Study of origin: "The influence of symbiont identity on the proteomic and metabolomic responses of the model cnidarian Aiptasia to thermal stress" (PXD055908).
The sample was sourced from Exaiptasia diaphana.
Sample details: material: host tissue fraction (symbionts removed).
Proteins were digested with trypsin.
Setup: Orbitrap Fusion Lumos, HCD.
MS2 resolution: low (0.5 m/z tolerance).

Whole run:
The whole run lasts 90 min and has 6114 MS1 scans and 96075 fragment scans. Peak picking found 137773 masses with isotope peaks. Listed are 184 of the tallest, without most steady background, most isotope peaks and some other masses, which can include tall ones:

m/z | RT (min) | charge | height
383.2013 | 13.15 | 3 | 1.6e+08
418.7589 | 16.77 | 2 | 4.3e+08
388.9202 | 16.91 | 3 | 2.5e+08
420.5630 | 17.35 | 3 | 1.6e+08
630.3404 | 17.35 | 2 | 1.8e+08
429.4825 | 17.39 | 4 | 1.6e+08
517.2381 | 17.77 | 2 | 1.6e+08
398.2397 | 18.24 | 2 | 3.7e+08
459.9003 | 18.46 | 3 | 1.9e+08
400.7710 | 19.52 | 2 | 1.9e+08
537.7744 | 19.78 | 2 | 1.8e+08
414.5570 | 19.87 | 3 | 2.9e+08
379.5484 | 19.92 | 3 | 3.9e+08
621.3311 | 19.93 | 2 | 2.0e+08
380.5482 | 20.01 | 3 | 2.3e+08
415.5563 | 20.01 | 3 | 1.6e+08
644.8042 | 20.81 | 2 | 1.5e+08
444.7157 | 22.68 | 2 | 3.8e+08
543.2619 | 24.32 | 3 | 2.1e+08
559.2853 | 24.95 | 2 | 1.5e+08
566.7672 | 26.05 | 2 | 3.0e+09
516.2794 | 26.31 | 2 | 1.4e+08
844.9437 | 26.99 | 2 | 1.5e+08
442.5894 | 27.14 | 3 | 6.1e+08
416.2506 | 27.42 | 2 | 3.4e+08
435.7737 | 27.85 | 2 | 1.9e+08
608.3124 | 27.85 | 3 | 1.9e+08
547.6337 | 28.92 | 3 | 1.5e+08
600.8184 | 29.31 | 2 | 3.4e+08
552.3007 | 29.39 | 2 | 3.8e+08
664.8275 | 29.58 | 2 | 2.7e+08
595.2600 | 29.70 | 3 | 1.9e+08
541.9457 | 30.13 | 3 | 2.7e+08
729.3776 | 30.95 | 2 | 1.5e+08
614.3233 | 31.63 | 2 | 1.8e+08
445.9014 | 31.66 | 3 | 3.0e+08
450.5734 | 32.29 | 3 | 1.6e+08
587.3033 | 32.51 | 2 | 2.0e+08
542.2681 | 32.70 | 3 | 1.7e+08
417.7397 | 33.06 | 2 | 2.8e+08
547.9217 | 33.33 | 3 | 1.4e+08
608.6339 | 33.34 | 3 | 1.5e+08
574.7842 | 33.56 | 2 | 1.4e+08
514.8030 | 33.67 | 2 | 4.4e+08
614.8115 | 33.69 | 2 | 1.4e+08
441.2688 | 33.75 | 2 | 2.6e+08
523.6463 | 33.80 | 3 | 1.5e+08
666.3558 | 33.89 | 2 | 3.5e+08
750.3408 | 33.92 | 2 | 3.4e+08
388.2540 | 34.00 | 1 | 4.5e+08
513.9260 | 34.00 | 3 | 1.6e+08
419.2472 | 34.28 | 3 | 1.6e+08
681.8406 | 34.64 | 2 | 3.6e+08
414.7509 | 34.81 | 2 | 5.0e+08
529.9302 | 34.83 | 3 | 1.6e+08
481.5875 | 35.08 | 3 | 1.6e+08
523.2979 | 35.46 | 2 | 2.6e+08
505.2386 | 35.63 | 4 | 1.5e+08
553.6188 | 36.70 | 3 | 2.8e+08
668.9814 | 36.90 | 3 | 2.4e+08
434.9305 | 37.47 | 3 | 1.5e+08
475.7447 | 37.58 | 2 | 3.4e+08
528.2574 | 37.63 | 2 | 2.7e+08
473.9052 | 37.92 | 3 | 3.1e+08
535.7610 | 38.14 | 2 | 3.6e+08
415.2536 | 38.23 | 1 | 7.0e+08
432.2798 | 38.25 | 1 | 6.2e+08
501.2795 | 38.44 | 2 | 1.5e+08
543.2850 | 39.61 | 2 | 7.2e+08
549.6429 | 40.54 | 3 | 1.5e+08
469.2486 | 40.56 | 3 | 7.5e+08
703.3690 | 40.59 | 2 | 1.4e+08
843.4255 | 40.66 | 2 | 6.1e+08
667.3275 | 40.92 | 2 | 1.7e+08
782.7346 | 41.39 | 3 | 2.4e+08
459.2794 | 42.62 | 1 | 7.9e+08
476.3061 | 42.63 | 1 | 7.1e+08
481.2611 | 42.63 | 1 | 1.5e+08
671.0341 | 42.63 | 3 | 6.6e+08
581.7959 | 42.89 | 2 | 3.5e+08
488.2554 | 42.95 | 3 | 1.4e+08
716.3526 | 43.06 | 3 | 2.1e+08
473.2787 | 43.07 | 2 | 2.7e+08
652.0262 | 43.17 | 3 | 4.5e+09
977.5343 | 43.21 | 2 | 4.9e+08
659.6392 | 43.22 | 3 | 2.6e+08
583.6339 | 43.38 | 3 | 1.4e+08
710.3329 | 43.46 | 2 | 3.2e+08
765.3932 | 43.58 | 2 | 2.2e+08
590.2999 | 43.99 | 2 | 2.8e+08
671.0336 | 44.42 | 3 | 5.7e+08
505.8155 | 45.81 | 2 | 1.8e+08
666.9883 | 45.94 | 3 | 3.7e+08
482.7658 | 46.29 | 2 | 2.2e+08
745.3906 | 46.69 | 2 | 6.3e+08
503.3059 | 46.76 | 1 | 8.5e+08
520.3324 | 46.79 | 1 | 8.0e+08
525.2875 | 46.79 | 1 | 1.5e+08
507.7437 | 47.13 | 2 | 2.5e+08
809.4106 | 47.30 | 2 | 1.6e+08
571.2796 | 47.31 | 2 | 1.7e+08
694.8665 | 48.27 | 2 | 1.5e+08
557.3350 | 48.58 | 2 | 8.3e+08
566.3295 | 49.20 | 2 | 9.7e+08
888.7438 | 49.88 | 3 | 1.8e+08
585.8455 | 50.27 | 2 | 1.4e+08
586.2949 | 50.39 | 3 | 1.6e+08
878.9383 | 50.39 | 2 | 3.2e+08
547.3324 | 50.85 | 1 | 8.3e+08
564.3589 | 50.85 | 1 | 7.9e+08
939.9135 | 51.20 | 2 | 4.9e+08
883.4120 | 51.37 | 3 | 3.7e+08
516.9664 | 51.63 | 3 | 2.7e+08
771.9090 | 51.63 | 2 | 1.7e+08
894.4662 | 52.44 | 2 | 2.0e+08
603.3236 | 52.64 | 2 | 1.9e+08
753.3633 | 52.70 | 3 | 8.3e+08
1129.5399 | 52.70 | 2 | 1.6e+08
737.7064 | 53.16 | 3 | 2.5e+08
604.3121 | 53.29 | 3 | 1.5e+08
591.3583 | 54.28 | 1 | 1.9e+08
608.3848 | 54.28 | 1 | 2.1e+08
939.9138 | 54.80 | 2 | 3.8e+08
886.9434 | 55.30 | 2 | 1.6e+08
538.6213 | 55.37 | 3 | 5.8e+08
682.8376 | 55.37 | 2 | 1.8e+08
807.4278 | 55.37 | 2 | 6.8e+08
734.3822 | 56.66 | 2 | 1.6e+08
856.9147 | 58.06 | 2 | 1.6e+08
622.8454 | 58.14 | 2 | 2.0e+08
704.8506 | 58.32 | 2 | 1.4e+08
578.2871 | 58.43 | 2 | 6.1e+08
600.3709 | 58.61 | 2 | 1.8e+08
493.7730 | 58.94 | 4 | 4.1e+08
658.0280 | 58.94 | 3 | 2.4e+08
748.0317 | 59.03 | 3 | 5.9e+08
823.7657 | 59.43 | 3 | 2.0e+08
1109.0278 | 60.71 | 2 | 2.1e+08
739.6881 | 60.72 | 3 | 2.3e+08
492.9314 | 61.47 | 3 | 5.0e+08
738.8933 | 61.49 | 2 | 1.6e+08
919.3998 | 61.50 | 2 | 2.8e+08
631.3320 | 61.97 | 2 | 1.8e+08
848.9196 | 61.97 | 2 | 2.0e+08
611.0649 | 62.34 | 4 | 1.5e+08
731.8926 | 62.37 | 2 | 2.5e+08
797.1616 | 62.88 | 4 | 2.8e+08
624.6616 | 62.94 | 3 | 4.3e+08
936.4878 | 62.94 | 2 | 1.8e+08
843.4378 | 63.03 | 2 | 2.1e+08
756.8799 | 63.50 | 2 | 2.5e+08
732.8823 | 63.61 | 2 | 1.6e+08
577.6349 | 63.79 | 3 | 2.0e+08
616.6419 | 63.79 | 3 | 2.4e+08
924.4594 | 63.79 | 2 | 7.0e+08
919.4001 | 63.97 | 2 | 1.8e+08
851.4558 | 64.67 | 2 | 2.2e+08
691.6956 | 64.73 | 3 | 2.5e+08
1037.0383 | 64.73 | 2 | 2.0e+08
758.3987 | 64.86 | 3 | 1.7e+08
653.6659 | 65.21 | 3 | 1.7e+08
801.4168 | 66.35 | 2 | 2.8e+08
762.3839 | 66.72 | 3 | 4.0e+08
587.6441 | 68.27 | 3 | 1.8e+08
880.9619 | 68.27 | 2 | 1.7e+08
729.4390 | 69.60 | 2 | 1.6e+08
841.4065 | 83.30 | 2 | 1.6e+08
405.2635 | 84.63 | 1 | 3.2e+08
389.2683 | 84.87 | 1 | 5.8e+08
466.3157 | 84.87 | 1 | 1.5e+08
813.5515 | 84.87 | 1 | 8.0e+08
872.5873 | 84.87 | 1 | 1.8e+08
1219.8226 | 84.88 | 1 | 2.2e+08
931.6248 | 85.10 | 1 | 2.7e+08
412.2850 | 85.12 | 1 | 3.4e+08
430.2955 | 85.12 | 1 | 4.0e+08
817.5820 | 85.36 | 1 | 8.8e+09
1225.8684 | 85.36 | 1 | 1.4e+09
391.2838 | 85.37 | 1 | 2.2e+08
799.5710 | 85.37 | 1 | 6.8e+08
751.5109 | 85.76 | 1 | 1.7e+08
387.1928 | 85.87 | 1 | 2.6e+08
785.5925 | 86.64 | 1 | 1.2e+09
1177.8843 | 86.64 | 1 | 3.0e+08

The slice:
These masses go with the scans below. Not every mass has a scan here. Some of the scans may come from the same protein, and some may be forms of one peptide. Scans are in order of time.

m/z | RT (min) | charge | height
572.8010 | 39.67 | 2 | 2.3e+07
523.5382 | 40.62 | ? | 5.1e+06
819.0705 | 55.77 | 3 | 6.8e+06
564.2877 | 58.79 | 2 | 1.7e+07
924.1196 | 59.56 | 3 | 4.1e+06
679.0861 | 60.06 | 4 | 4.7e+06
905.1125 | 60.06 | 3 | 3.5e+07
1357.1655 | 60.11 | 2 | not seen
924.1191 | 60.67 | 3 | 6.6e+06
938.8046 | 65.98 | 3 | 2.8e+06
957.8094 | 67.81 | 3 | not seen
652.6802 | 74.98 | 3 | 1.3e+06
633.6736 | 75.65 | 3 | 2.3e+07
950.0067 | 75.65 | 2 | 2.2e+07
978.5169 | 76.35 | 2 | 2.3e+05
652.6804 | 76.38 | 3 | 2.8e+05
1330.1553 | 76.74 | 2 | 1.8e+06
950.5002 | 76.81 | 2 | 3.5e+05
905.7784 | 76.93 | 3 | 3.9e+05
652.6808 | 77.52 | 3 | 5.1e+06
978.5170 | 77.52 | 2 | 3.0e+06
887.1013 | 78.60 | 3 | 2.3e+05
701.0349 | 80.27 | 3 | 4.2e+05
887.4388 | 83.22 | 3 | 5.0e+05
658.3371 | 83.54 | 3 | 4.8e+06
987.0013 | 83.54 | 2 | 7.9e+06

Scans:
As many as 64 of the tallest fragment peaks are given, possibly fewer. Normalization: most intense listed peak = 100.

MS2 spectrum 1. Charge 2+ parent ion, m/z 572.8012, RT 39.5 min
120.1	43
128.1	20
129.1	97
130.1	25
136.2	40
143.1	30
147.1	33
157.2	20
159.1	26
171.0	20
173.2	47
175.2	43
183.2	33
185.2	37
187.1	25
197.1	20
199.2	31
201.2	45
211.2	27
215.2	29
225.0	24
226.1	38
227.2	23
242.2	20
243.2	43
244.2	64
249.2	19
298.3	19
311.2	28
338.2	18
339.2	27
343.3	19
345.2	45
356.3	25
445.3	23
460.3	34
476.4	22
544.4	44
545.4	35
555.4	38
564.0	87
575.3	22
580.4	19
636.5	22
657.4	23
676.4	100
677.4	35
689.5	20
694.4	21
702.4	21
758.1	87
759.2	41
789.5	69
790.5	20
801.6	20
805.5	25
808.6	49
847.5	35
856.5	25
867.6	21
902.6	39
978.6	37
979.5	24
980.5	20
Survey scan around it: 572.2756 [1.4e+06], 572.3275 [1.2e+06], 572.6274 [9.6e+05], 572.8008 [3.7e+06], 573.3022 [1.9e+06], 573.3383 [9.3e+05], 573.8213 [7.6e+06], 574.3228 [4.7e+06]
Peaks accounted for:
* 175.2 = y1
* 345.2 = y3
* 460.3 = y4
* 575.3 = y5
* 676.4 = y6
* 789.5 = y7
* 902.6 = y8
* 243.2 = b2
* 356.3 = b3
* 157.2 = y1-H2O
* 226.1 = b2-NH3
* 338.2 = b3-H2O
* 339.2 = b3-NH3
* 657.4 = a6
* 215.2 = a2 or y2-NH3
* 564.0 = parent-H2O++
* 677.4 = y6 isotope
* 790.5 = y7 isotope
Peptide matches: {"QNLLTDDLGR": 0.99}
Protein: Spectrin beta chain (A0A913X4F3)

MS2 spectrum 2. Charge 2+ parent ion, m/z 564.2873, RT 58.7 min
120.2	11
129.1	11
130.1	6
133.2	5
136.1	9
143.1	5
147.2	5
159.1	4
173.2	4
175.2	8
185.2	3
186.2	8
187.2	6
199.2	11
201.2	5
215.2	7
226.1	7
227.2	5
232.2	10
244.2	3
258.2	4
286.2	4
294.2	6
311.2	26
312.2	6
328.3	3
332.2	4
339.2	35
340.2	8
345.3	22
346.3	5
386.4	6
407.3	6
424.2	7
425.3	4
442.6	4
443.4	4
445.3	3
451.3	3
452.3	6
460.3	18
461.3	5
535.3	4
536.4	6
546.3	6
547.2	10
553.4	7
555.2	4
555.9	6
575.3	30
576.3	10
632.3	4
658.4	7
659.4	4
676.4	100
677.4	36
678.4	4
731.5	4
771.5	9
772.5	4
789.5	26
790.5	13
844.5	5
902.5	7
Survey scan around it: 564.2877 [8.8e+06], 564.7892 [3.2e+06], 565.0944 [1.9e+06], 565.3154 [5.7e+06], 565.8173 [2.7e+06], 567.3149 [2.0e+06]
Relative to scan 1, this peptide measures about 17.03 Da lighter. The peaks in common include scan 1's y1, y3, y4, y5, y6, y7 and y8. Moved by the same mass: scan 1's b2 to 226.1, b3 to 339.2.
Peaks accounted for:
* 175.2 = y1
* 232.2 = y2
* 345.3 = y3
* 460.3 = y4
* 575.3 = y5
* 676.4 = y6
* 789.5 = y7
* 902.5 = y8
* 226.1 = b2
* 339.2 = b3
* 452.3 = b4
* 553.4 = b5
* 215.2 = y2-NH3
* 328.3 = y3-NH3
* 658.4 = y6-H2O
* 771.5 = y7-H2O
* 535.3 = b5-H2O
* 536.4 = b5-NH3
* 311.2 = a3
* 424.2 = a4
* 461.3 = y4 isotope
* 576.3 = y5 isotope
* 677.4 = y6 isotope
* 790.5 = y7 isotope
Peptide matches: {"(pyro)-QNLLTDDLGR": 0.99}
Protein: Spectrin beta chain (A0A913X4F3)

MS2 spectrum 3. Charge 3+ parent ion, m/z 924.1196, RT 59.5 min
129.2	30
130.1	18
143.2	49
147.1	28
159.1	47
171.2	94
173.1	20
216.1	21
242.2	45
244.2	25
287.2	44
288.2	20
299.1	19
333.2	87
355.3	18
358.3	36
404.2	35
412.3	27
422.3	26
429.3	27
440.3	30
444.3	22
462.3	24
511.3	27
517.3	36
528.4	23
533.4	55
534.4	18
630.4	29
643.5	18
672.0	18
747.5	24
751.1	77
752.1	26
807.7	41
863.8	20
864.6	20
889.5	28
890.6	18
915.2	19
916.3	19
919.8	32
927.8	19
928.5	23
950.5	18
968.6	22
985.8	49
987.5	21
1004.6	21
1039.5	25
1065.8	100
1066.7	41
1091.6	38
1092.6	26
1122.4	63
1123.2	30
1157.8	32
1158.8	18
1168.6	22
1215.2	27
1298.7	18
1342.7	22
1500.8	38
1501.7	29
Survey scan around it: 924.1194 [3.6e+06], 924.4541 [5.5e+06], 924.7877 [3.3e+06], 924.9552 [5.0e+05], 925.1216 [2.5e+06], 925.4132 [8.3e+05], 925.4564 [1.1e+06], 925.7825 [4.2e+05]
Peaks accounted for:
* 147.1 = y1
* 333.2 = y2
* 462.3 = y3
* 533.4 = y4
* 747.5 = y6
* 889.5 = y8
* 1004.6 = y9
* 1091.6 = y10
* 643.5 = y11++
* 1342.7 = y12
* 672.0 = y12++
* 1500.8 = y14
* 751.1 = y14++
* 807.7 = y15++
* 985.8 = y18++
* 1065.8 = y19++
* 1122.4 = y20++
* 1157.8 = y21++
* 171.2 = b2
* 242.2 = b3
* 528.4 = b6
* 916.3 = b9
* 129.2 = y1-H2O
* 444.3 = y3-H2O
* 987.5 = y9-NH3
* 440.3 = b5-NH3
* 511.3 = b6-NH3
* 143.2 = a2
* 429.3 = a5
* 159.1 = immonium W
* 534.4 = y4 isotope
* 890.6 = y8 isotope
* 1092.6 = y10 isotope
* 1501.7 = y14 isotope
Peptide matches: {"VAATNALC(cam)DQLIGTGH(cam)SDAATIAEWK": 0.90}
Protein: Spectrin beta chain (A0A913X4F3)

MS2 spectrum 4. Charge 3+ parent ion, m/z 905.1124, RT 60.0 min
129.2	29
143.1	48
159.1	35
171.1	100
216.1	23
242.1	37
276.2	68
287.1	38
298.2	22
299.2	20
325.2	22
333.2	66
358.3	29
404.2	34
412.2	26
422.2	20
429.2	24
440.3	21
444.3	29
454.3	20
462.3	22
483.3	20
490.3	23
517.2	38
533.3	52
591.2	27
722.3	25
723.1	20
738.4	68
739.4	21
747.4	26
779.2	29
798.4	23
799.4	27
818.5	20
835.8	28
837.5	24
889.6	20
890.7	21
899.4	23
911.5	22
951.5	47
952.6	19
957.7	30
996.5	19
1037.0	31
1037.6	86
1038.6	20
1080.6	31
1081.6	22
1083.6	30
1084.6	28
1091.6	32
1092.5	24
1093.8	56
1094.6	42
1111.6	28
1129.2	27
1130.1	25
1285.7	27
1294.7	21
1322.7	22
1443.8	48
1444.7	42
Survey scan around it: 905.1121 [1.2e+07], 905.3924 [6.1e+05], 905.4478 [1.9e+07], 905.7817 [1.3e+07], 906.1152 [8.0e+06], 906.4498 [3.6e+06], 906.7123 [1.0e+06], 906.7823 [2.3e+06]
Compared with scan 3, the neutral mass is about 57.02 Da lighter. Recurring here: that scan's b2, b3, y2, y3, y4, y6, y8 and y10. Moved by the same mass, divided by the ion's charge: that scan's y12 to 1285.7, y14 to 1443.8, y14++ to 722.3, y15++ to 779.2, y19++ to 1037.0.
Peaks accounted for:
* 333.2 = y2
* 462.3 = y3
* 533.3 = y4
* 747.4 = y6
* 818.5 = y7
* 889.6 = y8
* 1091.6 = y10
* 1285.7 = y12
* 1443.8 = y14
* 722.3 = y14++
* 779.2 = y15++
* 835.8 = y16++
* 1037.0 = y19++
* 1093.8 = y20++
* 1129.2 = y21++
* 171.1 = b2
* 242.1 = b3
* 129.2 = y1-H2O
* 444.3 = y3-H2O
* 325.2 = b4-H2O
* 440.3 = b5-NH3
* 143.1 = a2
* 429.2 = a5
* 159.1 = immonium W
* 1092.5 = y10 isotope
* 1444.7 = y14 isotope
Peptide matches: {"VAATNALC(cam)DQLIGTGHSDAATIAEWK": 0.99}
Protein: Spectrin beta chain (A0A913X4F3)

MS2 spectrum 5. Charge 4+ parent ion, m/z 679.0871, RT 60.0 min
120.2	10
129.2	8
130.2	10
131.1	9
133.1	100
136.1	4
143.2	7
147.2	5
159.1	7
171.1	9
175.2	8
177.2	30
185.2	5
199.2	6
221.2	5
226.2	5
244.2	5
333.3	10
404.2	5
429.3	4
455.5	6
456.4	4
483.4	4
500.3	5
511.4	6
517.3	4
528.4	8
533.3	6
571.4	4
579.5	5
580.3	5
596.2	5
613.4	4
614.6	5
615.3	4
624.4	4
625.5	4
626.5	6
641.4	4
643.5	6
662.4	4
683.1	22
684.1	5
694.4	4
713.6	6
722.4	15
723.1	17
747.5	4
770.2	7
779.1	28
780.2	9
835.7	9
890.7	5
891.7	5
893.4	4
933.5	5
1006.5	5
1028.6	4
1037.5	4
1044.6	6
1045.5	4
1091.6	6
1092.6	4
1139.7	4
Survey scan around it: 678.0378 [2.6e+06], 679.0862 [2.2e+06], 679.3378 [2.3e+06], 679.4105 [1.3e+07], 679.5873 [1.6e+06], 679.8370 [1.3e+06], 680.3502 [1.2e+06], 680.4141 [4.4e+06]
The same neutral mass as scan 4, at another charge and at about the same time. Shared peaks include scan 4's b2, y2, y4, y6, y10, y14++, y15++ and y16++.
Peaks accounted for:
* 147.2 = y1
* 333.3 = y2
* 533.3 = y4
* 747.5 = y6
* 1091.6 = y10
* 722.4 = y14++
* 779.1 = y15++
* 835.7 = y16++
* 171.1 = b2
* 528.4 = b6
* 641.4 = b7
* 1044.6 = b10
* 129.2 = y1-H2O
* 130.2 = y1-NH3
* 511.4 = b6-NH3
* 624.4 = b7-NH3
* 1139.7 = b11-H2O
* 143.2 = a2
* 429.3 = a5
* 613.4 = a7
* 159.1 = immonium W
* 1045.5 = b10 isotope
* 1092.6 = y10 isotope
Peptide matches: {"VAATNALC(cam)DQLIGTGHSDAATIAEWK": 0.98}
Protein: Spectrin beta chain (A0A913X4F3)

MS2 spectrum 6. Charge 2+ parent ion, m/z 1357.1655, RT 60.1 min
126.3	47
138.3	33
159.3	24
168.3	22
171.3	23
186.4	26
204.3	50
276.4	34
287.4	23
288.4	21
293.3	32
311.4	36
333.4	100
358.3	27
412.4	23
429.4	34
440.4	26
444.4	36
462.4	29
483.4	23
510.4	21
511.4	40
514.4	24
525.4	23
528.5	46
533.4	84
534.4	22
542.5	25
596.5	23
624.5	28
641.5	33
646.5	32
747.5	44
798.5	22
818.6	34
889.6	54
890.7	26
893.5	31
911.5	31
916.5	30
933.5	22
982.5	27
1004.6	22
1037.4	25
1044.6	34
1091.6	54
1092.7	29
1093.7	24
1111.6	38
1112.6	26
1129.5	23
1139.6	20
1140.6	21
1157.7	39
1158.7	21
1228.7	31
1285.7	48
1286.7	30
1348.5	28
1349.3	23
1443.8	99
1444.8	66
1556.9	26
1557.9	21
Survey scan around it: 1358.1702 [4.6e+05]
Same neutral mass as scan 4, in a different charge state and at about the same time. The peaks in common include that scan's y6, y7, y8, y10, y12, y14, y19++ and y21++.
Peaks accounted for:
* 333.4 = y2
* 462.4 = y3
* 533.4 = y4
* 646.5 = y5
* 747.5 = y6
* 818.6 = y7
* 889.6 = y8
* 1004.6 = y9
* 1091.6 = y10
* 1228.7 = y11
* 1285.7 = y12
* 1443.8 = y14
* 1556.9 = y15
* 1037.4 = y19++
* 1129.5 = y21++
* 171.3 = b2
* 528.5 = b6
* 641.5 = b7
* 916.5 = b9
* 1044.6 = b10
* 1157.7 = b11
* 440.4 = b5-NH3
* 510.4 = b6-H2O
* 511.4 = b6-NH3
* 624.5 = b7-NH3
* 1139.6 = b11-H2O
* 1140.6 = b11-NH3
* 429.4 = a5
* 1348.5 = parent-H2O++
* 159.3 = immonium W
* 534.4 = y4 isotope
* 890.7 = y8 isotope
* 1092.7 = y10 isotope
* 1158.7 = b11 isotope
* 1286.7 = y12 isotope
* 1444.8 = y14 isotope
* 1557.9 = y15 isotope
Peptide matches: {"VAATNALC(cam)DQLIGTGHSDAATIAEWK": 0.99}
Protein: Spectrin beta chain (A0A913X4F3)

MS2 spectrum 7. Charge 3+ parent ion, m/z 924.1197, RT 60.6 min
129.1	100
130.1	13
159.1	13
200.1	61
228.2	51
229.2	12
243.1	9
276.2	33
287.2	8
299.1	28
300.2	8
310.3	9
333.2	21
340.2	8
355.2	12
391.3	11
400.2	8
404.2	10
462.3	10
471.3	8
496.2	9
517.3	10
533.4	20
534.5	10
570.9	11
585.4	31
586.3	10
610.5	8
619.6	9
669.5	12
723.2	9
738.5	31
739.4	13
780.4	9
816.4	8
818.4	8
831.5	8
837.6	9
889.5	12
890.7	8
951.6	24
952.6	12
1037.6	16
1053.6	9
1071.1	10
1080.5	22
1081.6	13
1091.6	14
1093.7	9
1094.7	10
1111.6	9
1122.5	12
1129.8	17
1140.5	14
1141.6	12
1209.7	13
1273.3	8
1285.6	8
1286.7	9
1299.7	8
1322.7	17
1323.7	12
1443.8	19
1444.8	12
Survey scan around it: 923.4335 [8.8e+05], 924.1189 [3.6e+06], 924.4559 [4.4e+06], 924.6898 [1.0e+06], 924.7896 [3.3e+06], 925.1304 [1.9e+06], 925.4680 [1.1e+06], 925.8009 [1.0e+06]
Peaks accounted for:
* 333.2 = y2
* 462.3 = y3
* 533.4 = y4
* 818.4 = y7
* 889.5 = y8
* 1091.6 = y10
* 1285.6 = y12
* 1443.8 = y14
* 1093.7 = y20++
* 228.2 = b2
* 299.1 = b3
* 400.2 = b4
* 585.4 = b6
* 831.5 = b16-H2O++
* 200.1 = a2
* 129.1 = a1 or y1-H2O
* 159.1 = immonium W
* 586.3 = b6 isotope
* 1444.8 = y14 isotope
Peptide matches: {"(cam)-VAATNALC(cam)DQLIGTGHSDAATIAEWK": 0.40}
Protein: Spectrin beta chain (A0A913X4F3), if the peptide is right

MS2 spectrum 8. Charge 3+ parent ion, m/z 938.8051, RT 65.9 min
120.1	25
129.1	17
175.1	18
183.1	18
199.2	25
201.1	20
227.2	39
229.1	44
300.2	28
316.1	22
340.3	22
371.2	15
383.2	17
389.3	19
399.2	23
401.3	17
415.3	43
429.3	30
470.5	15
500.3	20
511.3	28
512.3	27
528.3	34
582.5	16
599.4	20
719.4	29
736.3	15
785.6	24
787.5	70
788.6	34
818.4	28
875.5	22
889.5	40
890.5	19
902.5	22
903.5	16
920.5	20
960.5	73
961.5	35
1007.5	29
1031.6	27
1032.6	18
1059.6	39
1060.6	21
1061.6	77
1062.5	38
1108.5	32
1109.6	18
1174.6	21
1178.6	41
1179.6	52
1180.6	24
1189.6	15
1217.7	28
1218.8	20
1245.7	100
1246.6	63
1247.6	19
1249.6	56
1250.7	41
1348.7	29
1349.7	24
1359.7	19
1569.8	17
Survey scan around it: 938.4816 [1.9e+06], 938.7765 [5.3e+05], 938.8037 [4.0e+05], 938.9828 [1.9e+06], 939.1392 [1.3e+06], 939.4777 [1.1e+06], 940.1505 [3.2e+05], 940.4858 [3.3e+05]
Peaks accounted for:
* 175.1 = y1
* 719.4 = y6
* 818.4 = y7
* 889.5 = y8
* 960.5 = y9
* 1059.6 = y10
* 1359.7 = y13
* 1569.8 = y15
* 785.6 = y15++
* 1108.5 = y21++
* 599.4 = b5
* 300.2 = b5++
* 875.5 = b7
* 1061.6 = b9
* 1174.6 = b10
* 1245.7 = b11
* 316.1 = y3-NH3
* 129.1 = a1
* 1217.7 = a11
* 120.1 = immonium F
* 890.5 = y8 isotope
* 961.5 = y9 isotope
* 1060.6 = y10 isotope
* 1062.5 = b9 isotope
* 1246.6 = b11 isotope
Peptide matches: {"RNLQSFEADLAPLGNEVAAVQEEASR": 0.99}
Protein: Spectrin beta chain (A0A913X4F3)

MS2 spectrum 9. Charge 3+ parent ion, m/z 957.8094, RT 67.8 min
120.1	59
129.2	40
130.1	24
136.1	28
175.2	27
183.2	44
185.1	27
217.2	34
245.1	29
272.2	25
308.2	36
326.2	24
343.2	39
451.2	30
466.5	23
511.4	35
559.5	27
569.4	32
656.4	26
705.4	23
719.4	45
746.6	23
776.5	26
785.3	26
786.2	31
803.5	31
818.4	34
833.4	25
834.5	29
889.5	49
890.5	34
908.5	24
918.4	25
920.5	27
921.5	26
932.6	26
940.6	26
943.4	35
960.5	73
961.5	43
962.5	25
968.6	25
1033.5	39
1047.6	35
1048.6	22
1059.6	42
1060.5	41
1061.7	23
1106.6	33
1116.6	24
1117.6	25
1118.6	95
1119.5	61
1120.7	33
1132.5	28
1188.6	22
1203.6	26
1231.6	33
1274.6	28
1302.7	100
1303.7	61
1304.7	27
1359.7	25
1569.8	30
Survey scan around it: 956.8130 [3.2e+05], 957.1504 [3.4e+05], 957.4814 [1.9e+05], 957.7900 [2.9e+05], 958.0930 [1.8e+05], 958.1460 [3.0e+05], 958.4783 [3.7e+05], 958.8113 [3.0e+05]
Compared with scan 8, this peptide measures about 57.01 Da heavier. The peaks in common include that scan's y1, y6, y7, y8, y9, y10 and y13. Moved by the same mass: scan 8's b5 to 656.4, b7 to 932.6, b9 to 1118.6, b10 to 1231.6.
Peaks accounted for:
* 175.2 = y1
* 719.4 = y6
* 818.4 = y7
* 889.5 = y8
* 960.5 = y9
* 1059.6 = y10
* 1188.6 = y11
* 1359.7 = y13
* 569.4 = b4
* 656.4 = b5
* 803.5 = b6
* 932.6 = b7
* 1118.6 = b9
* 1231.6 = b10
* 245.1 = y2-NH3
* 833.4 = b15-H2O++
* 1203.6 = a10
* 1274.6 = a11
* 776.5 = b14-H2O++ or y15-H2O++
* 785.3 = y15++ or b14++
* 1302.7 = y12 or b11
* 1569.8 = y15 or b14
* 120.1 = immonium F
* 890.5 = y8 isotope
* 961.5 = y9 isotope
* 1119.5 = b9 isotope
Peptide matches: {"(cam)-RNLQSFEADLAPLGNEVAAVQEEASR": 0.65}
Protein: Spectrin beta chain (A0A913X4F3), if the peptide is right

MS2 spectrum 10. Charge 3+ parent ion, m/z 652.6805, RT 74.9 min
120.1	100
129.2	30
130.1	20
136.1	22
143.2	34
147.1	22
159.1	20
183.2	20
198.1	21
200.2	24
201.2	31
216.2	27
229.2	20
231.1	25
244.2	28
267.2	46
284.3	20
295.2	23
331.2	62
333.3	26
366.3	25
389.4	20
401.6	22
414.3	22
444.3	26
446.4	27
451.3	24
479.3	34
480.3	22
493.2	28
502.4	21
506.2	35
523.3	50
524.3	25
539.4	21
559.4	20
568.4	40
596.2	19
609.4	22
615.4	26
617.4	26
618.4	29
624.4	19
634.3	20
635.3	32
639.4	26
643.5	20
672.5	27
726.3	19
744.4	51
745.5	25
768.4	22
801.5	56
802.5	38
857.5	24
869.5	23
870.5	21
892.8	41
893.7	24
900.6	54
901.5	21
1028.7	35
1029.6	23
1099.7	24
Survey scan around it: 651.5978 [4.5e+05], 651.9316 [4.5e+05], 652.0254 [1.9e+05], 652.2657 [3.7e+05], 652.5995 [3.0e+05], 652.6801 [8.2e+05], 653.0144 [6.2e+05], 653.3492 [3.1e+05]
Peaks accounted for:
* 147.1 = y1
* 333.3 = y2
* 446.4 = y3
* 559.4 = y4
* 672.5 = y5
* 801.5 = y6
* 900.6 = y7
* 1028.7 = y8
* 1099.7 = y9
* 216.2 = b2
* 331.2 = b3
* 444.3 = b4
* 744.4 = b7
* 857.5 = b8
* 129.2 = y1-H2O
* 198.1 = b2-H2O
* 726.3 = b7-H2O
* 745.5 = b7 isotope
* 901.5 = y7 isotope
* 1029.6 = y8 isotope
Peptide matches: {"SQDIGQDLAQVELLIE(cam)K": 0.80, "SQDIGQDLAQVE(cam)LLIEK": 0.10}
Too few site-determining ions to place the modification firmly.
Protein: Spectrin beta chain (A0A913X4F3)

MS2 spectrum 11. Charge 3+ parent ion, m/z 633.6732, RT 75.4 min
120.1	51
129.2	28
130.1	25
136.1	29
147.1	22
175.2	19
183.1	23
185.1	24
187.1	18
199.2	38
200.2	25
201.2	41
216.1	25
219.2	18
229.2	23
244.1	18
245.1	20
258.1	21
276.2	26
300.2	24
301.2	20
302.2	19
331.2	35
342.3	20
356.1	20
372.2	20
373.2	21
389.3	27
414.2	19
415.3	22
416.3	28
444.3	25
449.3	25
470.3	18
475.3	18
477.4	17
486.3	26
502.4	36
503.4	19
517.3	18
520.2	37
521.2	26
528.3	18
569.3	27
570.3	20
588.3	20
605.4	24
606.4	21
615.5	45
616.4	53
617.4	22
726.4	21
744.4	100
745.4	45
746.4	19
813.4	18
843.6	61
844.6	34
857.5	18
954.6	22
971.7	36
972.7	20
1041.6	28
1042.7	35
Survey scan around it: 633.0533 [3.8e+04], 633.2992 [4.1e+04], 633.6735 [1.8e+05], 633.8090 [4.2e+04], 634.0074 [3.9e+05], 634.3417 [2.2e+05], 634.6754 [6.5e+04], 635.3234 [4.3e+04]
Peaks accounted for:
* 147.1 = y1
* 276.2 = y2
* 389.3 = y3
* 502.4 = y4
* 615.5 = y5
* 843.6 = y7
* 971.7 = y8
* 486.3 = y8++
* 1042.7 = y9
* 216.1 = b2
* 331.2 = b3
* 444.3 = b4
* 744.4 = b7
* 857.5 = b8
* 129.2 = y1-H2O
* 258.1 = y2-H2O
* 372.2 = y3-NH3
* 954.6 = y8-NH3
* 726.4 = b7-H2O
* 416.3 = a4
* 569.3 = b11-H2O++ or y10-H2O++
* 745.4 = b7 isotope
* 844.6 = y7 isotope
* 972.7 = y8 isotope
Peptide matches: {"SQDIGQDLAQVELLIEK": 0.99}
Protein: Spectrin beta chain (A0A913X4F3)

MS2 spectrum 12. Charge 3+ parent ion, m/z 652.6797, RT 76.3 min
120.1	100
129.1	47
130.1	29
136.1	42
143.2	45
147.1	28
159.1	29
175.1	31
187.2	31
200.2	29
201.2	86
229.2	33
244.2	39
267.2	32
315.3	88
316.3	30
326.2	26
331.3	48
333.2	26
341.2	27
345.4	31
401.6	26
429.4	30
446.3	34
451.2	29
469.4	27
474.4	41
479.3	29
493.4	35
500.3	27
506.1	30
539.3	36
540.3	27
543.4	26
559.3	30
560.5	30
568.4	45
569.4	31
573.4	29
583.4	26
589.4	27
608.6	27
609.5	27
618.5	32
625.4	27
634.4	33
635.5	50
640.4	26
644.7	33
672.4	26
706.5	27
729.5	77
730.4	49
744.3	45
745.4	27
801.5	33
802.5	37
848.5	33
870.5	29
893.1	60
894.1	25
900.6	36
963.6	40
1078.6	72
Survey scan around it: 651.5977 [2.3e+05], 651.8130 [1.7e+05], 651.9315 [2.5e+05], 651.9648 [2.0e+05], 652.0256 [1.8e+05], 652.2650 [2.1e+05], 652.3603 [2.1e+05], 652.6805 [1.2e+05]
Against scan 11, this peptide measures about 57.02 Da heavier. Shared peaks include that scan's b3, b7 and y1. Shifted by that mass: scan 11's y2 to 333.2, y3 to 446.3, y4 to 559.3, y5 to 672.4, y7 to 900.6.
Peaks accounted for:
* 147.1 = y1
* 333.2 = y2
* 446.3 = y3
* 559.3 = y4
* 672.4 = y5
* 801.5 = y6
* 900.6 = y7
* 331.3 = b3
* 744.3 = b7
* 429.4 = b8++
* 129.1 = y1-H2O
* 745.4 = b7 isotope
Peptide matches: {"SQDIGQDLAQVELLIE(cam)K": 0.90}
Protein: Spectrin beta chain (A0A913X4F3)

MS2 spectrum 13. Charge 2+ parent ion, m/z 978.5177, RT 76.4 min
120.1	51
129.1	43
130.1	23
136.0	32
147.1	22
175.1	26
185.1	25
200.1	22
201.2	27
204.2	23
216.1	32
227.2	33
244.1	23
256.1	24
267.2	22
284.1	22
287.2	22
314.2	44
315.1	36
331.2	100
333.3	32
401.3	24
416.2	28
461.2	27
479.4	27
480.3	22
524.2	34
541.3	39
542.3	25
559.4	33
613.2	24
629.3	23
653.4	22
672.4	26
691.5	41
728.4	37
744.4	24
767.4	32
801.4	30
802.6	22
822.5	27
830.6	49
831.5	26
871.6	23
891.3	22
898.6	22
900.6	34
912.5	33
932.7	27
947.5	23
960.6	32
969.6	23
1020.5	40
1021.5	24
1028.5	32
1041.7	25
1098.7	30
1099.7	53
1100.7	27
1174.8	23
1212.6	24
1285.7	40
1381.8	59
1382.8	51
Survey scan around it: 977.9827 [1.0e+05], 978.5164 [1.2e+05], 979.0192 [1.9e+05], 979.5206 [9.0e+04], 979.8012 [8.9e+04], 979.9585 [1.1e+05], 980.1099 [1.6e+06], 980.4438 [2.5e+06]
The same neutral mass as scan 12, at another charge and at about the same time. The peaks in common include that scan's b3, b7, y1, y2, y4, y5, y6 and y7.
Peaks accounted for:
* 147.1 = y1
* 333.3 = y2
* 559.4 = y4
* 672.4 = y5
* 801.4 = y6
* 900.6 = y7
* 1028.5 = y8
* 1099.7 = y9
* 1212.6 = y10
* 728.4 = y12++
* 216.1 = b2
* 331.2 = b3
* 629.3 = b6
* 744.4 = b7
* 129.1 = y1-H2O
* 314.2 = b3-NH3
* 416.2 = a4
* 969.6 = parent-H2O++
* 1100.7 = y9 isotope
Peptide matches: {"SQDIGQDLAQVELLIE(cam)K": 0.75}
Protein: Spectrin beta chain (A0A913X4F3), if the peptide is right

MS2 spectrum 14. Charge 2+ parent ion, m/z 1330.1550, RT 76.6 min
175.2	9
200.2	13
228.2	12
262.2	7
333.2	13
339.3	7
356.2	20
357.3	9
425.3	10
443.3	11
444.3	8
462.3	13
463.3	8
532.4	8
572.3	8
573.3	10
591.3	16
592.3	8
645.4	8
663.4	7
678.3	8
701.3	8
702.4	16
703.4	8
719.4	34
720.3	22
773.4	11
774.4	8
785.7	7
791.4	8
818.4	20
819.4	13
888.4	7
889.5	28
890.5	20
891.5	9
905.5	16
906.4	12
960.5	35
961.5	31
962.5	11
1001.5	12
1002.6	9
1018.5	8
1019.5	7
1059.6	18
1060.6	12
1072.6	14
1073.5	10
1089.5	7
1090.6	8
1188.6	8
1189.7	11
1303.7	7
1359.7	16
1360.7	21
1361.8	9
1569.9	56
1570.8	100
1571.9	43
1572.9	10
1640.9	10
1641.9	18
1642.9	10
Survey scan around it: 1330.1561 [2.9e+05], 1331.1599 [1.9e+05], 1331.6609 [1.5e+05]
Peaks accounted for:
* 175.2 = y1
* 262.2 = y2
* 333.2 = y3
* 462.3 = y4
* 591.3 = y5
* 818.4 = y7
* 889.5 = y8
* 960.5 = y9
* 1059.6 = y10
* 1188.6 = y11
* 1359.7 = y13
* 1569.9 = y15
* 785.7 = y15++
* 1640.9 = y16
* 228.2 = b2
* 356.2 = b3
* 443.3 = b4
* 905.5 = b8
* 1018.5 = b9
* 1089.5 = b10
* 339.3 = b3-NH3
* 425.3 = b4-H2O
* 572.3 = b5-H2O
* 773.4 = b7-NH3
* 888.4 = b8-NH3
* 1001.5 = b9-NH3
* 1072.6 = b10-NH3
* 200.2 = a2
* 573.3 = b5-NH3 or y5-H2O
* 701.3 = b6-H2O or y6-H2O
* 702.4 = b6-NH3 or y6-NH3
* 719.4 = y6 or b6
* 819.4 = y7 isotope
* 890.5 = y8 isotope
* 1002.6 = b9-NH3 isotope
* 1060.6 = y10 isotope
* 1073.5 = b10-NH3 isotope
Peptide matches: {"NLQSFEADLAPLGNEVAAVQEEASR with an M+1 precursor": 0.95}
Protein: Spectrin beta chain (A0A913X4F3)

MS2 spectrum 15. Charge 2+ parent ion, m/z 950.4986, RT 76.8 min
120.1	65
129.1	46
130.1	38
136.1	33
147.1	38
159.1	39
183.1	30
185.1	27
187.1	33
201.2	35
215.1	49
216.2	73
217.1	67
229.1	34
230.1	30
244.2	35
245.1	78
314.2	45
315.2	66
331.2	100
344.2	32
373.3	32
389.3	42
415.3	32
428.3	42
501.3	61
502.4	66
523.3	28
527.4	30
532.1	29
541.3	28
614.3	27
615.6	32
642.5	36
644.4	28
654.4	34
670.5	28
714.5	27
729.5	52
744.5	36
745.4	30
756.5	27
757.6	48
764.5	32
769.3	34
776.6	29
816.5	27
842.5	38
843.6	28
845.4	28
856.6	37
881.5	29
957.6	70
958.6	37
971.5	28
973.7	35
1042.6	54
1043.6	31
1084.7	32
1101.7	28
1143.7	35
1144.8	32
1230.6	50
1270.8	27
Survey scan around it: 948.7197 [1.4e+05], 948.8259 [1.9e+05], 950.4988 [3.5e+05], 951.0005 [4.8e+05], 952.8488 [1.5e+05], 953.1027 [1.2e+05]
Against scan 11, the neutral mass is about 0.98 Da heavier. The peaks in common include that scan's b3, y1, y3, y4, y5, y7, y8 and y9.
Peaks accounted for:
* 147.1 = y1
* 389.3 = y3
* 502.4 = y4
* 615.6 = y5
* 744.5 = y6
* 843.6 = y7
* 971.5 = y8
* 1042.6 = y9
* 1270.8 = y11
* 216.2 = b2
* 331.2 = b3
* 501.3 = b5
* 129.1 = y1-H2O
* 776.6 = y14-H2O++
* 1043.6 = y9 isotope
Peptide matches: {"SQDIGQ(deam)DLAQVELLIEK": 0.90, "SQ(deam)DIGQDLAQVELLIEK": 0.05}
Too few site-determining ions to place the modification firmly.
Protein: Spectrin beta chain (A0A913X4F3)

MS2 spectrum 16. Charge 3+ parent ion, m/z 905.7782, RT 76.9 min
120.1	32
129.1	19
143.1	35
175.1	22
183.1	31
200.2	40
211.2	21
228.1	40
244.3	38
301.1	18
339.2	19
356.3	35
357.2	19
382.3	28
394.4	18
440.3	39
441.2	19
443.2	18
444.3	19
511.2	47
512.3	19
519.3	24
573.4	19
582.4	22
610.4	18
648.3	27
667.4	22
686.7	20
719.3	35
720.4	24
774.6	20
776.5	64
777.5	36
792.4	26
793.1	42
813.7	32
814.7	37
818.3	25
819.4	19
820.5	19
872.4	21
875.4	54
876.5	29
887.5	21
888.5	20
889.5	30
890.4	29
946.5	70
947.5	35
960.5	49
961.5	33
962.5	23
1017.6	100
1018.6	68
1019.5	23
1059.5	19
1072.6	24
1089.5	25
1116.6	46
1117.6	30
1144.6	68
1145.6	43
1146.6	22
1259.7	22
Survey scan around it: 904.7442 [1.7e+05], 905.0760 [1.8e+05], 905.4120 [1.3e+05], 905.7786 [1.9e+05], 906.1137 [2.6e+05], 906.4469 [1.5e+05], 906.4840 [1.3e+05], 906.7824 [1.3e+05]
Peaks accounted for:
* 175.1 = y1
* 519.3 = y4
* 648.3 = y5
* 776.5 = y6
* 875.4 = y7
* 946.5 = y8
* 1017.6 = y9
* 1116.6 = y10
* 228.1 = b2
* 356.3 = b3
* 443.2 = b4
* 719.3 = b6
* 1089.5 = b10
* 211.2 = b2-NH3
* 339.2 = b3-NH3
* 573.4 = b5-NH3
* 887.5 = b8-H2O
* 1072.6 = b10-NH3
* 200.2 = a2
* 120.1 = immonium F
* 777.5 = y6 isotope
* 876.5 = y7 isotope
* 947.5 = y8 isotope
* 1117.6 = y10 isotope
Peptide matches: {"NLQSFEADLAPLGNEVAAVQEE(cam)ASR": 0.60, "NLQSFEADLAPLGNEVAAVQE(cam)EASR": 0.10}
Too few site-determining ions to place the modification firmly.
Protein: Spectrin beta chain (A0A913X4F3), if the peptide is right

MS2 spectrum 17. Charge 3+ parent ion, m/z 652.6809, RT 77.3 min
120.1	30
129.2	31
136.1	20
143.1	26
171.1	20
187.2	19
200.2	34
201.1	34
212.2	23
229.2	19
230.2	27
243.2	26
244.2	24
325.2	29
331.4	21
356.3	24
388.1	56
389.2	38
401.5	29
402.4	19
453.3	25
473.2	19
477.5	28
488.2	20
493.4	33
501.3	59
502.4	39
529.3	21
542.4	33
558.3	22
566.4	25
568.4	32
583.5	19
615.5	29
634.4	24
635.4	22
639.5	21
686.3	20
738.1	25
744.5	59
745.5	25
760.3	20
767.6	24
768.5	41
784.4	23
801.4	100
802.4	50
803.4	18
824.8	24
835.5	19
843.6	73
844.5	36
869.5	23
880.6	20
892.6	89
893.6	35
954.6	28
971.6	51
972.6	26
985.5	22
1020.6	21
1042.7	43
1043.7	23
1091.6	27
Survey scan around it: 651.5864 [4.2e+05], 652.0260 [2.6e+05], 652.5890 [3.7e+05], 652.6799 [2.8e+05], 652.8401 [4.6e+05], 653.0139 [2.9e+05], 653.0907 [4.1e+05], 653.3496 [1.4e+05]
Compared with scan 11, the neutral mass is about 57.02 Da heavier. The peaks in common include scan 11's y3, y4, y5, y7, y8 and y9. Shifted by that mass: that scan's b3 to 388.1, b4 to 501.3, b7 to 801.4.
Peaks accounted for:
* 389.2 = y3
* 502.4 = y4
* 615.5 = y5
* 744.5 = y6
* 843.6 = y7
* 971.6 = y8
* 1042.7 = y9
* 388.1 = b3
* 501.3 = b4
* 558.3 = b5
* 686.3 = b6
* 801.4 = b7
* 985.5 = b9
* 493.4 = b9++
* 129.2 = y1-H2O
* 954.6 = y8-NH3
* 477.5 = y8-H2O++
* 784.4 = b14++ or b7-NH3
* 745.5 = y6 isotope
* 802.4 = b7 isotope
* 844.5 = y7 isotope
* 972.6 = y8 isotope
* 1043.7 = y9 isotope
Peptide matches: {"(cam)-SQDIGQDLAQVELLIEK": 0.70}
Protein: Spectrin beta chain (A0A913X4F3), if the peptide is right

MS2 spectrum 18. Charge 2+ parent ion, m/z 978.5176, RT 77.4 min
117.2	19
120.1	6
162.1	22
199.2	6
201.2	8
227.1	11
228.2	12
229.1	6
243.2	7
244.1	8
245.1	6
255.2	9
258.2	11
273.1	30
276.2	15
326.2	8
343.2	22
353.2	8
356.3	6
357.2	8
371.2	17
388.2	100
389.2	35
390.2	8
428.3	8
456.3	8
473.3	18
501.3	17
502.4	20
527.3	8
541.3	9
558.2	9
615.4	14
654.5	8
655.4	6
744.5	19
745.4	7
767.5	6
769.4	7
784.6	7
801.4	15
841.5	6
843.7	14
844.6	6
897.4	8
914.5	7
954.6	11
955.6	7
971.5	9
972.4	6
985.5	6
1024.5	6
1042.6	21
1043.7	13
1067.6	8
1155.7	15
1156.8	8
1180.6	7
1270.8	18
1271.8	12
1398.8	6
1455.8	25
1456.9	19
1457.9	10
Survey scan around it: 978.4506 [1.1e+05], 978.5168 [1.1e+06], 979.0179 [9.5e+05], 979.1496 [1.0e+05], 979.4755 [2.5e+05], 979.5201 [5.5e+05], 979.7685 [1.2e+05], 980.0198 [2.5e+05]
Relative to scan 11, the neutral mass is about 57.02 Da heavier. Shared peaks include scan 11's y2, y4, y5, y7, y8 and y9. Moved by the same mass: scan 11's b2 to 273.1, b3 to 388.2, b4 to 501.3, b7 to 801.4, b8 to 914.5.
Peaks accounted for:
* 276.2 = y2
* 502.4 = y4
* 615.4 = y5
* 744.5 = y6
* 843.7 = y7
* 971.5 = y8
* 1042.6 = y9
* 1155.7 = y10
* 1270.8 = y11
* 1398.8 = y12
* 1455.8 = y13
* 273.1 = b2
* 388.2 = b3
* 501.3 = b4
* 558.2 = b5
* 801.4 = b7
* 914.5 = b8
* 985.5 = b9
* 258.2 = y2-H2O
* 954.6 = y8-NH3
* 1024.5 = y9-H2O
* 255.2 = b2-H2O
* 371.2 = b3-NH3
* 541.3 = b5-NH3
* 897.4 = b8-NH3
* 117.2 = a1
* 473.3 = a4
* 745.4 = y6 isotope
* 844.6 = y7 isotope
* 955.6 = y8-NH3 isotope
* 972.4 = y8 isotope
* 1043.7 = y9 isotope
* 1156.8 = y10 isotope
* 1271.8 = y11 isotope
* 1456.9 = y13 isotope
Peptide matches: {"(cam)-SQDIGQDLAQVELLIEK": 0.70}
Protein: Spectrin beta chain (A0A913X4F3), if the peptide is right

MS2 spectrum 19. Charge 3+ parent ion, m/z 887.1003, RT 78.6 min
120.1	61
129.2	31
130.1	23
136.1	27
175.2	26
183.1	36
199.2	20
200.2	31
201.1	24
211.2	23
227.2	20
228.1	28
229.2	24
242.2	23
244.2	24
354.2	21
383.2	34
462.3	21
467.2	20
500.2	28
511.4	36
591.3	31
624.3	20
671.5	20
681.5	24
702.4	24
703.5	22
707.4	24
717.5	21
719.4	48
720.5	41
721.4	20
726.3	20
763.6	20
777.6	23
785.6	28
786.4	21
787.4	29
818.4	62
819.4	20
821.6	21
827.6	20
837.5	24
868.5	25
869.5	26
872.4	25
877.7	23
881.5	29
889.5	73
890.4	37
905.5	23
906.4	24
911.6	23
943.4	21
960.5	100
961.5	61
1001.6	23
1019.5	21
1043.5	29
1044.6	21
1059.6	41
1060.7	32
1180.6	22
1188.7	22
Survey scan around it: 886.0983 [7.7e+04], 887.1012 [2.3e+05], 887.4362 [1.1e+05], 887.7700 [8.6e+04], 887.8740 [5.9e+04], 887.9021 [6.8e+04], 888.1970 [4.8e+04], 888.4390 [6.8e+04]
Against scan 8, the neutral mass is about 155.11 Da lighter. Recurring here: scan 8's y1, y6, y7, y8, y9, y10 and y15++. Shifted by that mass: scan 8's b9 to 906.4 (b8 here), b10 to 1019.5 (b9 here).
Peaks accounted for:
* 175.2 = y1
* 462.3 = y4
* 719.4 = y6
* 818.4 = y7
* 889.5 = y8
* 960.5 = y9
* 1059.6 = y10
* 1188.7 = y11
* 785.6 = y15++
* 877.7 = y17++
* 228.1 = b2
* 906.4 = b8
* 1019.5 = b9
* 244.2 = y2-H2O
* 211.2 = b2-NH3
* 200.2 = a2
* 591.3 = y5 or b5
* 702.4 = b6-H2O or y6-NH3
* 881.5 = parent-H2O+++
* 120.1 = immonium F
* 819.4 = y7 isotope
* 890.4 = y8 isotope
* 961.5 = y9 isotope
* 1060.7 = y10 isotope
Peptide matches: {"NLQ(deam)SFEADLAPLGNEVAAVQEEASR": 0.50, "N(deam)LQSFEADLAPLGNEVAAVQEEASR": 0.35}
Too few site-determining ions to place the modification firmly.
Protein: Spectrin beta chain (A0A913X4F3)

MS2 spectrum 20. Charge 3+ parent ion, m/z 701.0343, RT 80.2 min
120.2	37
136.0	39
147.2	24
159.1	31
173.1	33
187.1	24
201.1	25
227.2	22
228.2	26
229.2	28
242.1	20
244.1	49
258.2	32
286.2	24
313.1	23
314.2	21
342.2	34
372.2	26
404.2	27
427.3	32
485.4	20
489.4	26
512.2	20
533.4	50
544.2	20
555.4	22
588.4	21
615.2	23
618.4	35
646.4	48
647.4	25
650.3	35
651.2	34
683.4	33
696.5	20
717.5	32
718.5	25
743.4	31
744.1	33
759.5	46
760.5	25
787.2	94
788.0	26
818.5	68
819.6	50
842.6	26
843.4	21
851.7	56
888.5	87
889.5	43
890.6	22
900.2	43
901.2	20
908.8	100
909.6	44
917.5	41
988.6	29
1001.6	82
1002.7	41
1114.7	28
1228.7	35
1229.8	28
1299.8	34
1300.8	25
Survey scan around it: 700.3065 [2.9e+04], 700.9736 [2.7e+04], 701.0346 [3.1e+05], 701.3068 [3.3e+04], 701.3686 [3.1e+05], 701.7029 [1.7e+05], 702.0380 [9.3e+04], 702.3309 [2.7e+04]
Peaks accounted for:
* 147.2 = y1
* 404.2 = y3
* 533.4 = y4
* 646.4 = y5
* 759.5 = y6
* 888.5 = y7
* 1001.6 = y8
* 1114.7 = y9
* 1228.7 = y10
* 615.2 = y10++
* 1299.8 = y11
* 650.3 = y11++
* 743.4 = y12++
* 787.2 = y13++
* 851.7 = y14++
* 908.8 = y15++
* 173.1 = b2
* 286.2 = b3
* 900.2 = b16++
* 842.6 = y14-H2O++
* 512.2 = b5-NH3
* 485.4 = b9-H2O++
* 258.2 = a3
* 159.1 = immonium W
* 647.4 = y5 isotope
* 760.5 = y6 isotope
* 889.5 = y7 isotope
* 1002.7 = y8 isotope
* 1229.8 = y10 isotope
* 1300.8 = y11 isotope
Peptide matches: {"DGINESWANLLELIETRK": 0.99}
Protein: Spectrin beta chain (A0A913X4F3)

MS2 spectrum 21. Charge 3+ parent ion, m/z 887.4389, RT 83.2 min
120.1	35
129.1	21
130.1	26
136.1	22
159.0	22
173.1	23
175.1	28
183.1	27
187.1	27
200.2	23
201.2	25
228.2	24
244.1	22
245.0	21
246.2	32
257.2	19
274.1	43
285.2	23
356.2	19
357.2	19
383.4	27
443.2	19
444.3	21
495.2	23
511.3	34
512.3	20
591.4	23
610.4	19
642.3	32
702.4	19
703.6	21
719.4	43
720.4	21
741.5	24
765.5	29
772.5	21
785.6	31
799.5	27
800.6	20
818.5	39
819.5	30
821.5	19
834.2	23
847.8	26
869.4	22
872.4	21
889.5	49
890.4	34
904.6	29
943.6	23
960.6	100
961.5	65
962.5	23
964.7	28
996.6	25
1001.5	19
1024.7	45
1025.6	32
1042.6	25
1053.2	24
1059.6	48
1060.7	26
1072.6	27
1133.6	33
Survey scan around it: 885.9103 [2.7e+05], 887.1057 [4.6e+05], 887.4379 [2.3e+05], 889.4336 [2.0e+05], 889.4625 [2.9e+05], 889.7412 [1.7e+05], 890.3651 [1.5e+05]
Peaks accounted for:
* 175.1 = y1
* 591.4 = y5
* 818.5 = y7
* 889.5 = y8
* 960.6 = y9
* 1059.6 = y10
* 785.6 = y15++
* 228.2 = b2
* 356.2 = b3
* 443.2 = b4
* 444.3 = y4-H2O
* 1042.6 = y10-NH3
* 772.5 = b7-H2O
* 1001.5 = b9-NH3
* 200.2 = a2
* 702.4 = b6-NH3 or y6-NH3
* 719.4 = y6 or b6
* 120.1 = immonium F
* 890.4 = y8 isotope
* 961.5 = y9 isotope
* 1060.7 = y10 isotope
Peptide matches: {"NLQSFEADLAPLGNEVAAVQEEASR with an M+2 precursor": 0.90}
Protein: Spectrin beta chain (A0A913X4F3)

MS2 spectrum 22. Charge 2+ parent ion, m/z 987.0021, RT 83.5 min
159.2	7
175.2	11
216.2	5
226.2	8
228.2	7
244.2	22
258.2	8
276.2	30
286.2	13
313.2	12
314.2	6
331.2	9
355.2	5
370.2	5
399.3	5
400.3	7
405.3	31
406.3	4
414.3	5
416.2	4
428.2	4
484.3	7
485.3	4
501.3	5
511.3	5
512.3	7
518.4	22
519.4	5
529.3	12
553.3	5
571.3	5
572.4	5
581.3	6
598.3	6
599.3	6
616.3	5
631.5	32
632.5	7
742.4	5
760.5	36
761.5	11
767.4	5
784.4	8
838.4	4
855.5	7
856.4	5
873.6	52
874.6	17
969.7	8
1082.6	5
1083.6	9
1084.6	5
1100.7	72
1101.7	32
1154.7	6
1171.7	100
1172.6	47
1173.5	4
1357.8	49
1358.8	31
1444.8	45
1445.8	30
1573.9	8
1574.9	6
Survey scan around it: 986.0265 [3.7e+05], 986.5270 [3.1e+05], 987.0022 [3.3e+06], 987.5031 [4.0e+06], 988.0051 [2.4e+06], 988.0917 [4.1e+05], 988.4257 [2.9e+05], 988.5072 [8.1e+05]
Against scan 20, this peptide measures about 128.09 Da lighter. The peaks in common include scan 20's b3. Shifted by that mass: scan 20's y3 to 276.2 (y2 here), y4 to 405.3 (y3 here), y5 to 518.4 (y4 here), y6 to 631.5 (y5 here), y7 to 760.5 (y6 here).
Peaks accounted for:
* 175.2 = y1
* 276.2 = y2
* 405.3 = y3
* 518.4 = y4
* 631.5 = y5
* 760.5 = y6
* 873.6 = y7
* 1100.7 = y9
* 1171.7 = y10
* 1357.8 = y11
* 1444.8 = y12
* 1573.9 = y13
* 286.2 = b3
* 400.3 = b4
* 529.3 = b5
* 616.3 = b6
* 742.4 = y6-H2O
* 969.7 = y8-NH3
* 1154.7 = y10-NH3
* 511.3 = b5-H2O
* 512.3 = b5-NH3
* 598.3 = b6-H2O
* 599.3 = b6-NH3
* 784.4 = b7-H2O
* 855.5 = b8-H2O
* 1083.6 = b10-NH3
* 258.2 = a3 or y2-H2O
* 159.2 = immonium W
* 406.3 = y3 isotope
* 519.4 = y4 isotope
* 632.5 = y5 isotope
* 761.5 = y6 isotope
* 874.6 = y7 isotope
* 1084.6 = b10-NH3 isotope
* 1101.7 = y9 isotope
* 1172.6 = y10 isotope
* 1358.8 = y11 isotope
* 1445.8 = y12 isotope
* 1574.9 = y13 isotope
Peptide matches: {"DGINESWANLLELIETR": 0.99}
Protein: Spectrin beta chain (A0A913X4F3)

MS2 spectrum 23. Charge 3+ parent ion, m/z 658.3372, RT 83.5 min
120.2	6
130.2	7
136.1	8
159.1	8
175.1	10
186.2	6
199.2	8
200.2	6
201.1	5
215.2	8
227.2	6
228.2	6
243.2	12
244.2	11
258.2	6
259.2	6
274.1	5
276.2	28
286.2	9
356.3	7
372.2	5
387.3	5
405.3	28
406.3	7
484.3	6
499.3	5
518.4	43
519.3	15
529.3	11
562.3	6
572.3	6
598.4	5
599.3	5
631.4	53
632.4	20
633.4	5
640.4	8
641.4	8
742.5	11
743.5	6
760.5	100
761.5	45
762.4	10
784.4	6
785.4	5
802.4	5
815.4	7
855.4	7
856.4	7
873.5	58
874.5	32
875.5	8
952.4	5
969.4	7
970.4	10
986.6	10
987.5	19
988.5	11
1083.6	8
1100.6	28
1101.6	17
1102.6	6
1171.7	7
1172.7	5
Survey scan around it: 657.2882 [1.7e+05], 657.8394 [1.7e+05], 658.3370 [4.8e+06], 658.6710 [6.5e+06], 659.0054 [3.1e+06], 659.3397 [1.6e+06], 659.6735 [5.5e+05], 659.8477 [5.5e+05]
The same neutral mass as scan 22, at another charge and at about the same time. The peaks in common include scan 22's b5, y1, y2, y3, y4, y5, y6 and y10.
Peaks accounted for:
* 175.1 = y1
* 276.2 = y2
* 405.3 = y3
* 518.4 = y4
* 631.4 = y5
* 760.5 = y6
* 986.6 = y8
* 1171.7 = y10
* 286.2 = b3
* 529.3 = b5
* 802.4 = b7
* 987.5 = b9
* 259.2 = y2-NH3
* 387.3 = y3-H2O
* 742.5 = y6-H2O
* 599.3 = b6-NH3
* 784.4 = b7-H2O
* 855.4 = b8-H2O
* 969.4 = b9-H2O
* 970.4 = b9-NH3
* 873.5 = y7 or b8
* 1100.6 = y9 or b10
* 159.1 = immonium W
* 406.3 = y3 isotope
* 519.3 = y4 isotope
* 632.4 = y5 isotope
* 761.5 = y6 isotope
* 988.5 = b9 isotope
* 1172.7 = y10 isotope
Peptide matches: {"DGINESWANLLELIETR": 0.99}
Protein: Spectrin beta chain (A0A913X4F3)

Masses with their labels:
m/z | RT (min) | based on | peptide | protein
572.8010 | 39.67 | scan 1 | QNLLTDDLGR | Spectrin beta chain (A0A913X4F3)
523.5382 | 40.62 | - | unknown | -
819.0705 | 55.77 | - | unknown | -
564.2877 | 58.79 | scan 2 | (pyro)-QNLLTDDLGR | Spectrin beta chain (A0A913X4F3)
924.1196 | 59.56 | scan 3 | VAATNALC(cam)DQLIGTGH(cam)SDAATIAEWK | Spectrin beta chain (A0A913X4F3)
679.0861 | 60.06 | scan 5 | VAATNALC(cam)DQLIGTGHSDAATIAEWK | Spectrin beta chain (A0A913X4F3)
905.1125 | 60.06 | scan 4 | VAATNALC(cam)DQLIGTGHSDAATIAEWK | Spectrin beta chain (A0A913X4F3)
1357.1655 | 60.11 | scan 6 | VAATNALC(cam)DQLIGTGHSDAATIAEWK | Spectrin beta chain (A0A913X4F3)
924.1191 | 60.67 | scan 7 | (cam)-VAATNALC(cam)DQLIGTGHSDAATIAEWK (only a guess) | Spectrin beta chain (A0A913X4F3), if the peptide is right
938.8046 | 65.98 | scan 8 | RNLQSFEADLAPLGNEVAAVQEEASR | Spectrin beta chain (A0A913X4F3)
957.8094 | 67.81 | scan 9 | (cam)-RNLQSFEADLAPLGNEVAAVQEEASR (uncertain) | Spectrin beta chain (A0A913X4F3), if the peptide is right
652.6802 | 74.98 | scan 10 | SQDIGQDLAQVELLIE(cam)K (site uncertain) | Spectrin beta chain (A0A913X4F3)
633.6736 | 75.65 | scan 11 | SQDIGQDLAQVELLIEK | Spectrin beta chain (A0A913X4F3)
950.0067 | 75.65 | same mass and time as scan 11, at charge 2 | SQDIGQDLAQVELLIEK | Spectrin beta chain (A0A913X4F3)
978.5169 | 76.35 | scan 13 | SQDIGQDLAQVELLIE(cam)K (uncertain) | Spectrin beta chain (A0A913X4F3), if the peptide is right
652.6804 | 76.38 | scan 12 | SQDIGQDLAQVELLIE(cam)K | Spectrin beta chain (A0A913X4F3)
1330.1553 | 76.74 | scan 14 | NLQSFEADLAPLGNEVAAVQEEASR with an M+1 precursor | Spectrin beta chain (A0A913X4F3)
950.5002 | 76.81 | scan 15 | SQDIGQ(deam)DLAQVELLIEK (site uncertain) | Spectrin beta chain (A0A913X4F3)
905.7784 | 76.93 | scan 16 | NLQSFEADLAPLGNEVAAVQEE(cam)ASR (uncertain) | Spectrin beta chain (A0A913X4F3), if the peptide is right
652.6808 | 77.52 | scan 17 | (cam)-SQDIGQDLAQVELLIEK (uncertain) | Spectrin beta chain (A0A913X4F3), if the peptide is right
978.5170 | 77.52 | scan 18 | (cam)-SQDIGQDLAQVELLIEK (uncertain) | Spectrin beta chain (A0A913X4F3), if the peptide is right
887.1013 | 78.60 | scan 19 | NLQ(deam)SFEADLAPLGNEVAAVQEEASR (site uncertain) | Spectrin beta chain (A0A913X4F3)
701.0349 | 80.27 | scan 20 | DGINESWANLLELIETRK | Spectrin beta chain (A0A913X4F3)
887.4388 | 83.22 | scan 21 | NLQSFEADLAPLGNEVAAVQEEASR with an M+2 precursor | Spectrin beta chain (A0A913X4F3)
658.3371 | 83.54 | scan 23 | DGINESWANLLELIETR | Spectrin beta chain (A0A913X4F3)
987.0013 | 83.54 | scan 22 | DGINESWANLLELIETR | Spectrin beta chain (A0A913X4F3)

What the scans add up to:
- Scans 1, 2, 3, 4, 5, 6, 8, 10, 11, 12, 14, 15, 19, 20, 21, 22 and 23: 7 peptides of Spectrin beta chain (A0A913X4F3). These scans cover residues 1768-1784, 1800-1843, 1870-1879 and 1889-1914 of its 2353 residues. Scans 7, 9, 13, 16, 17 and 18 may belong here too.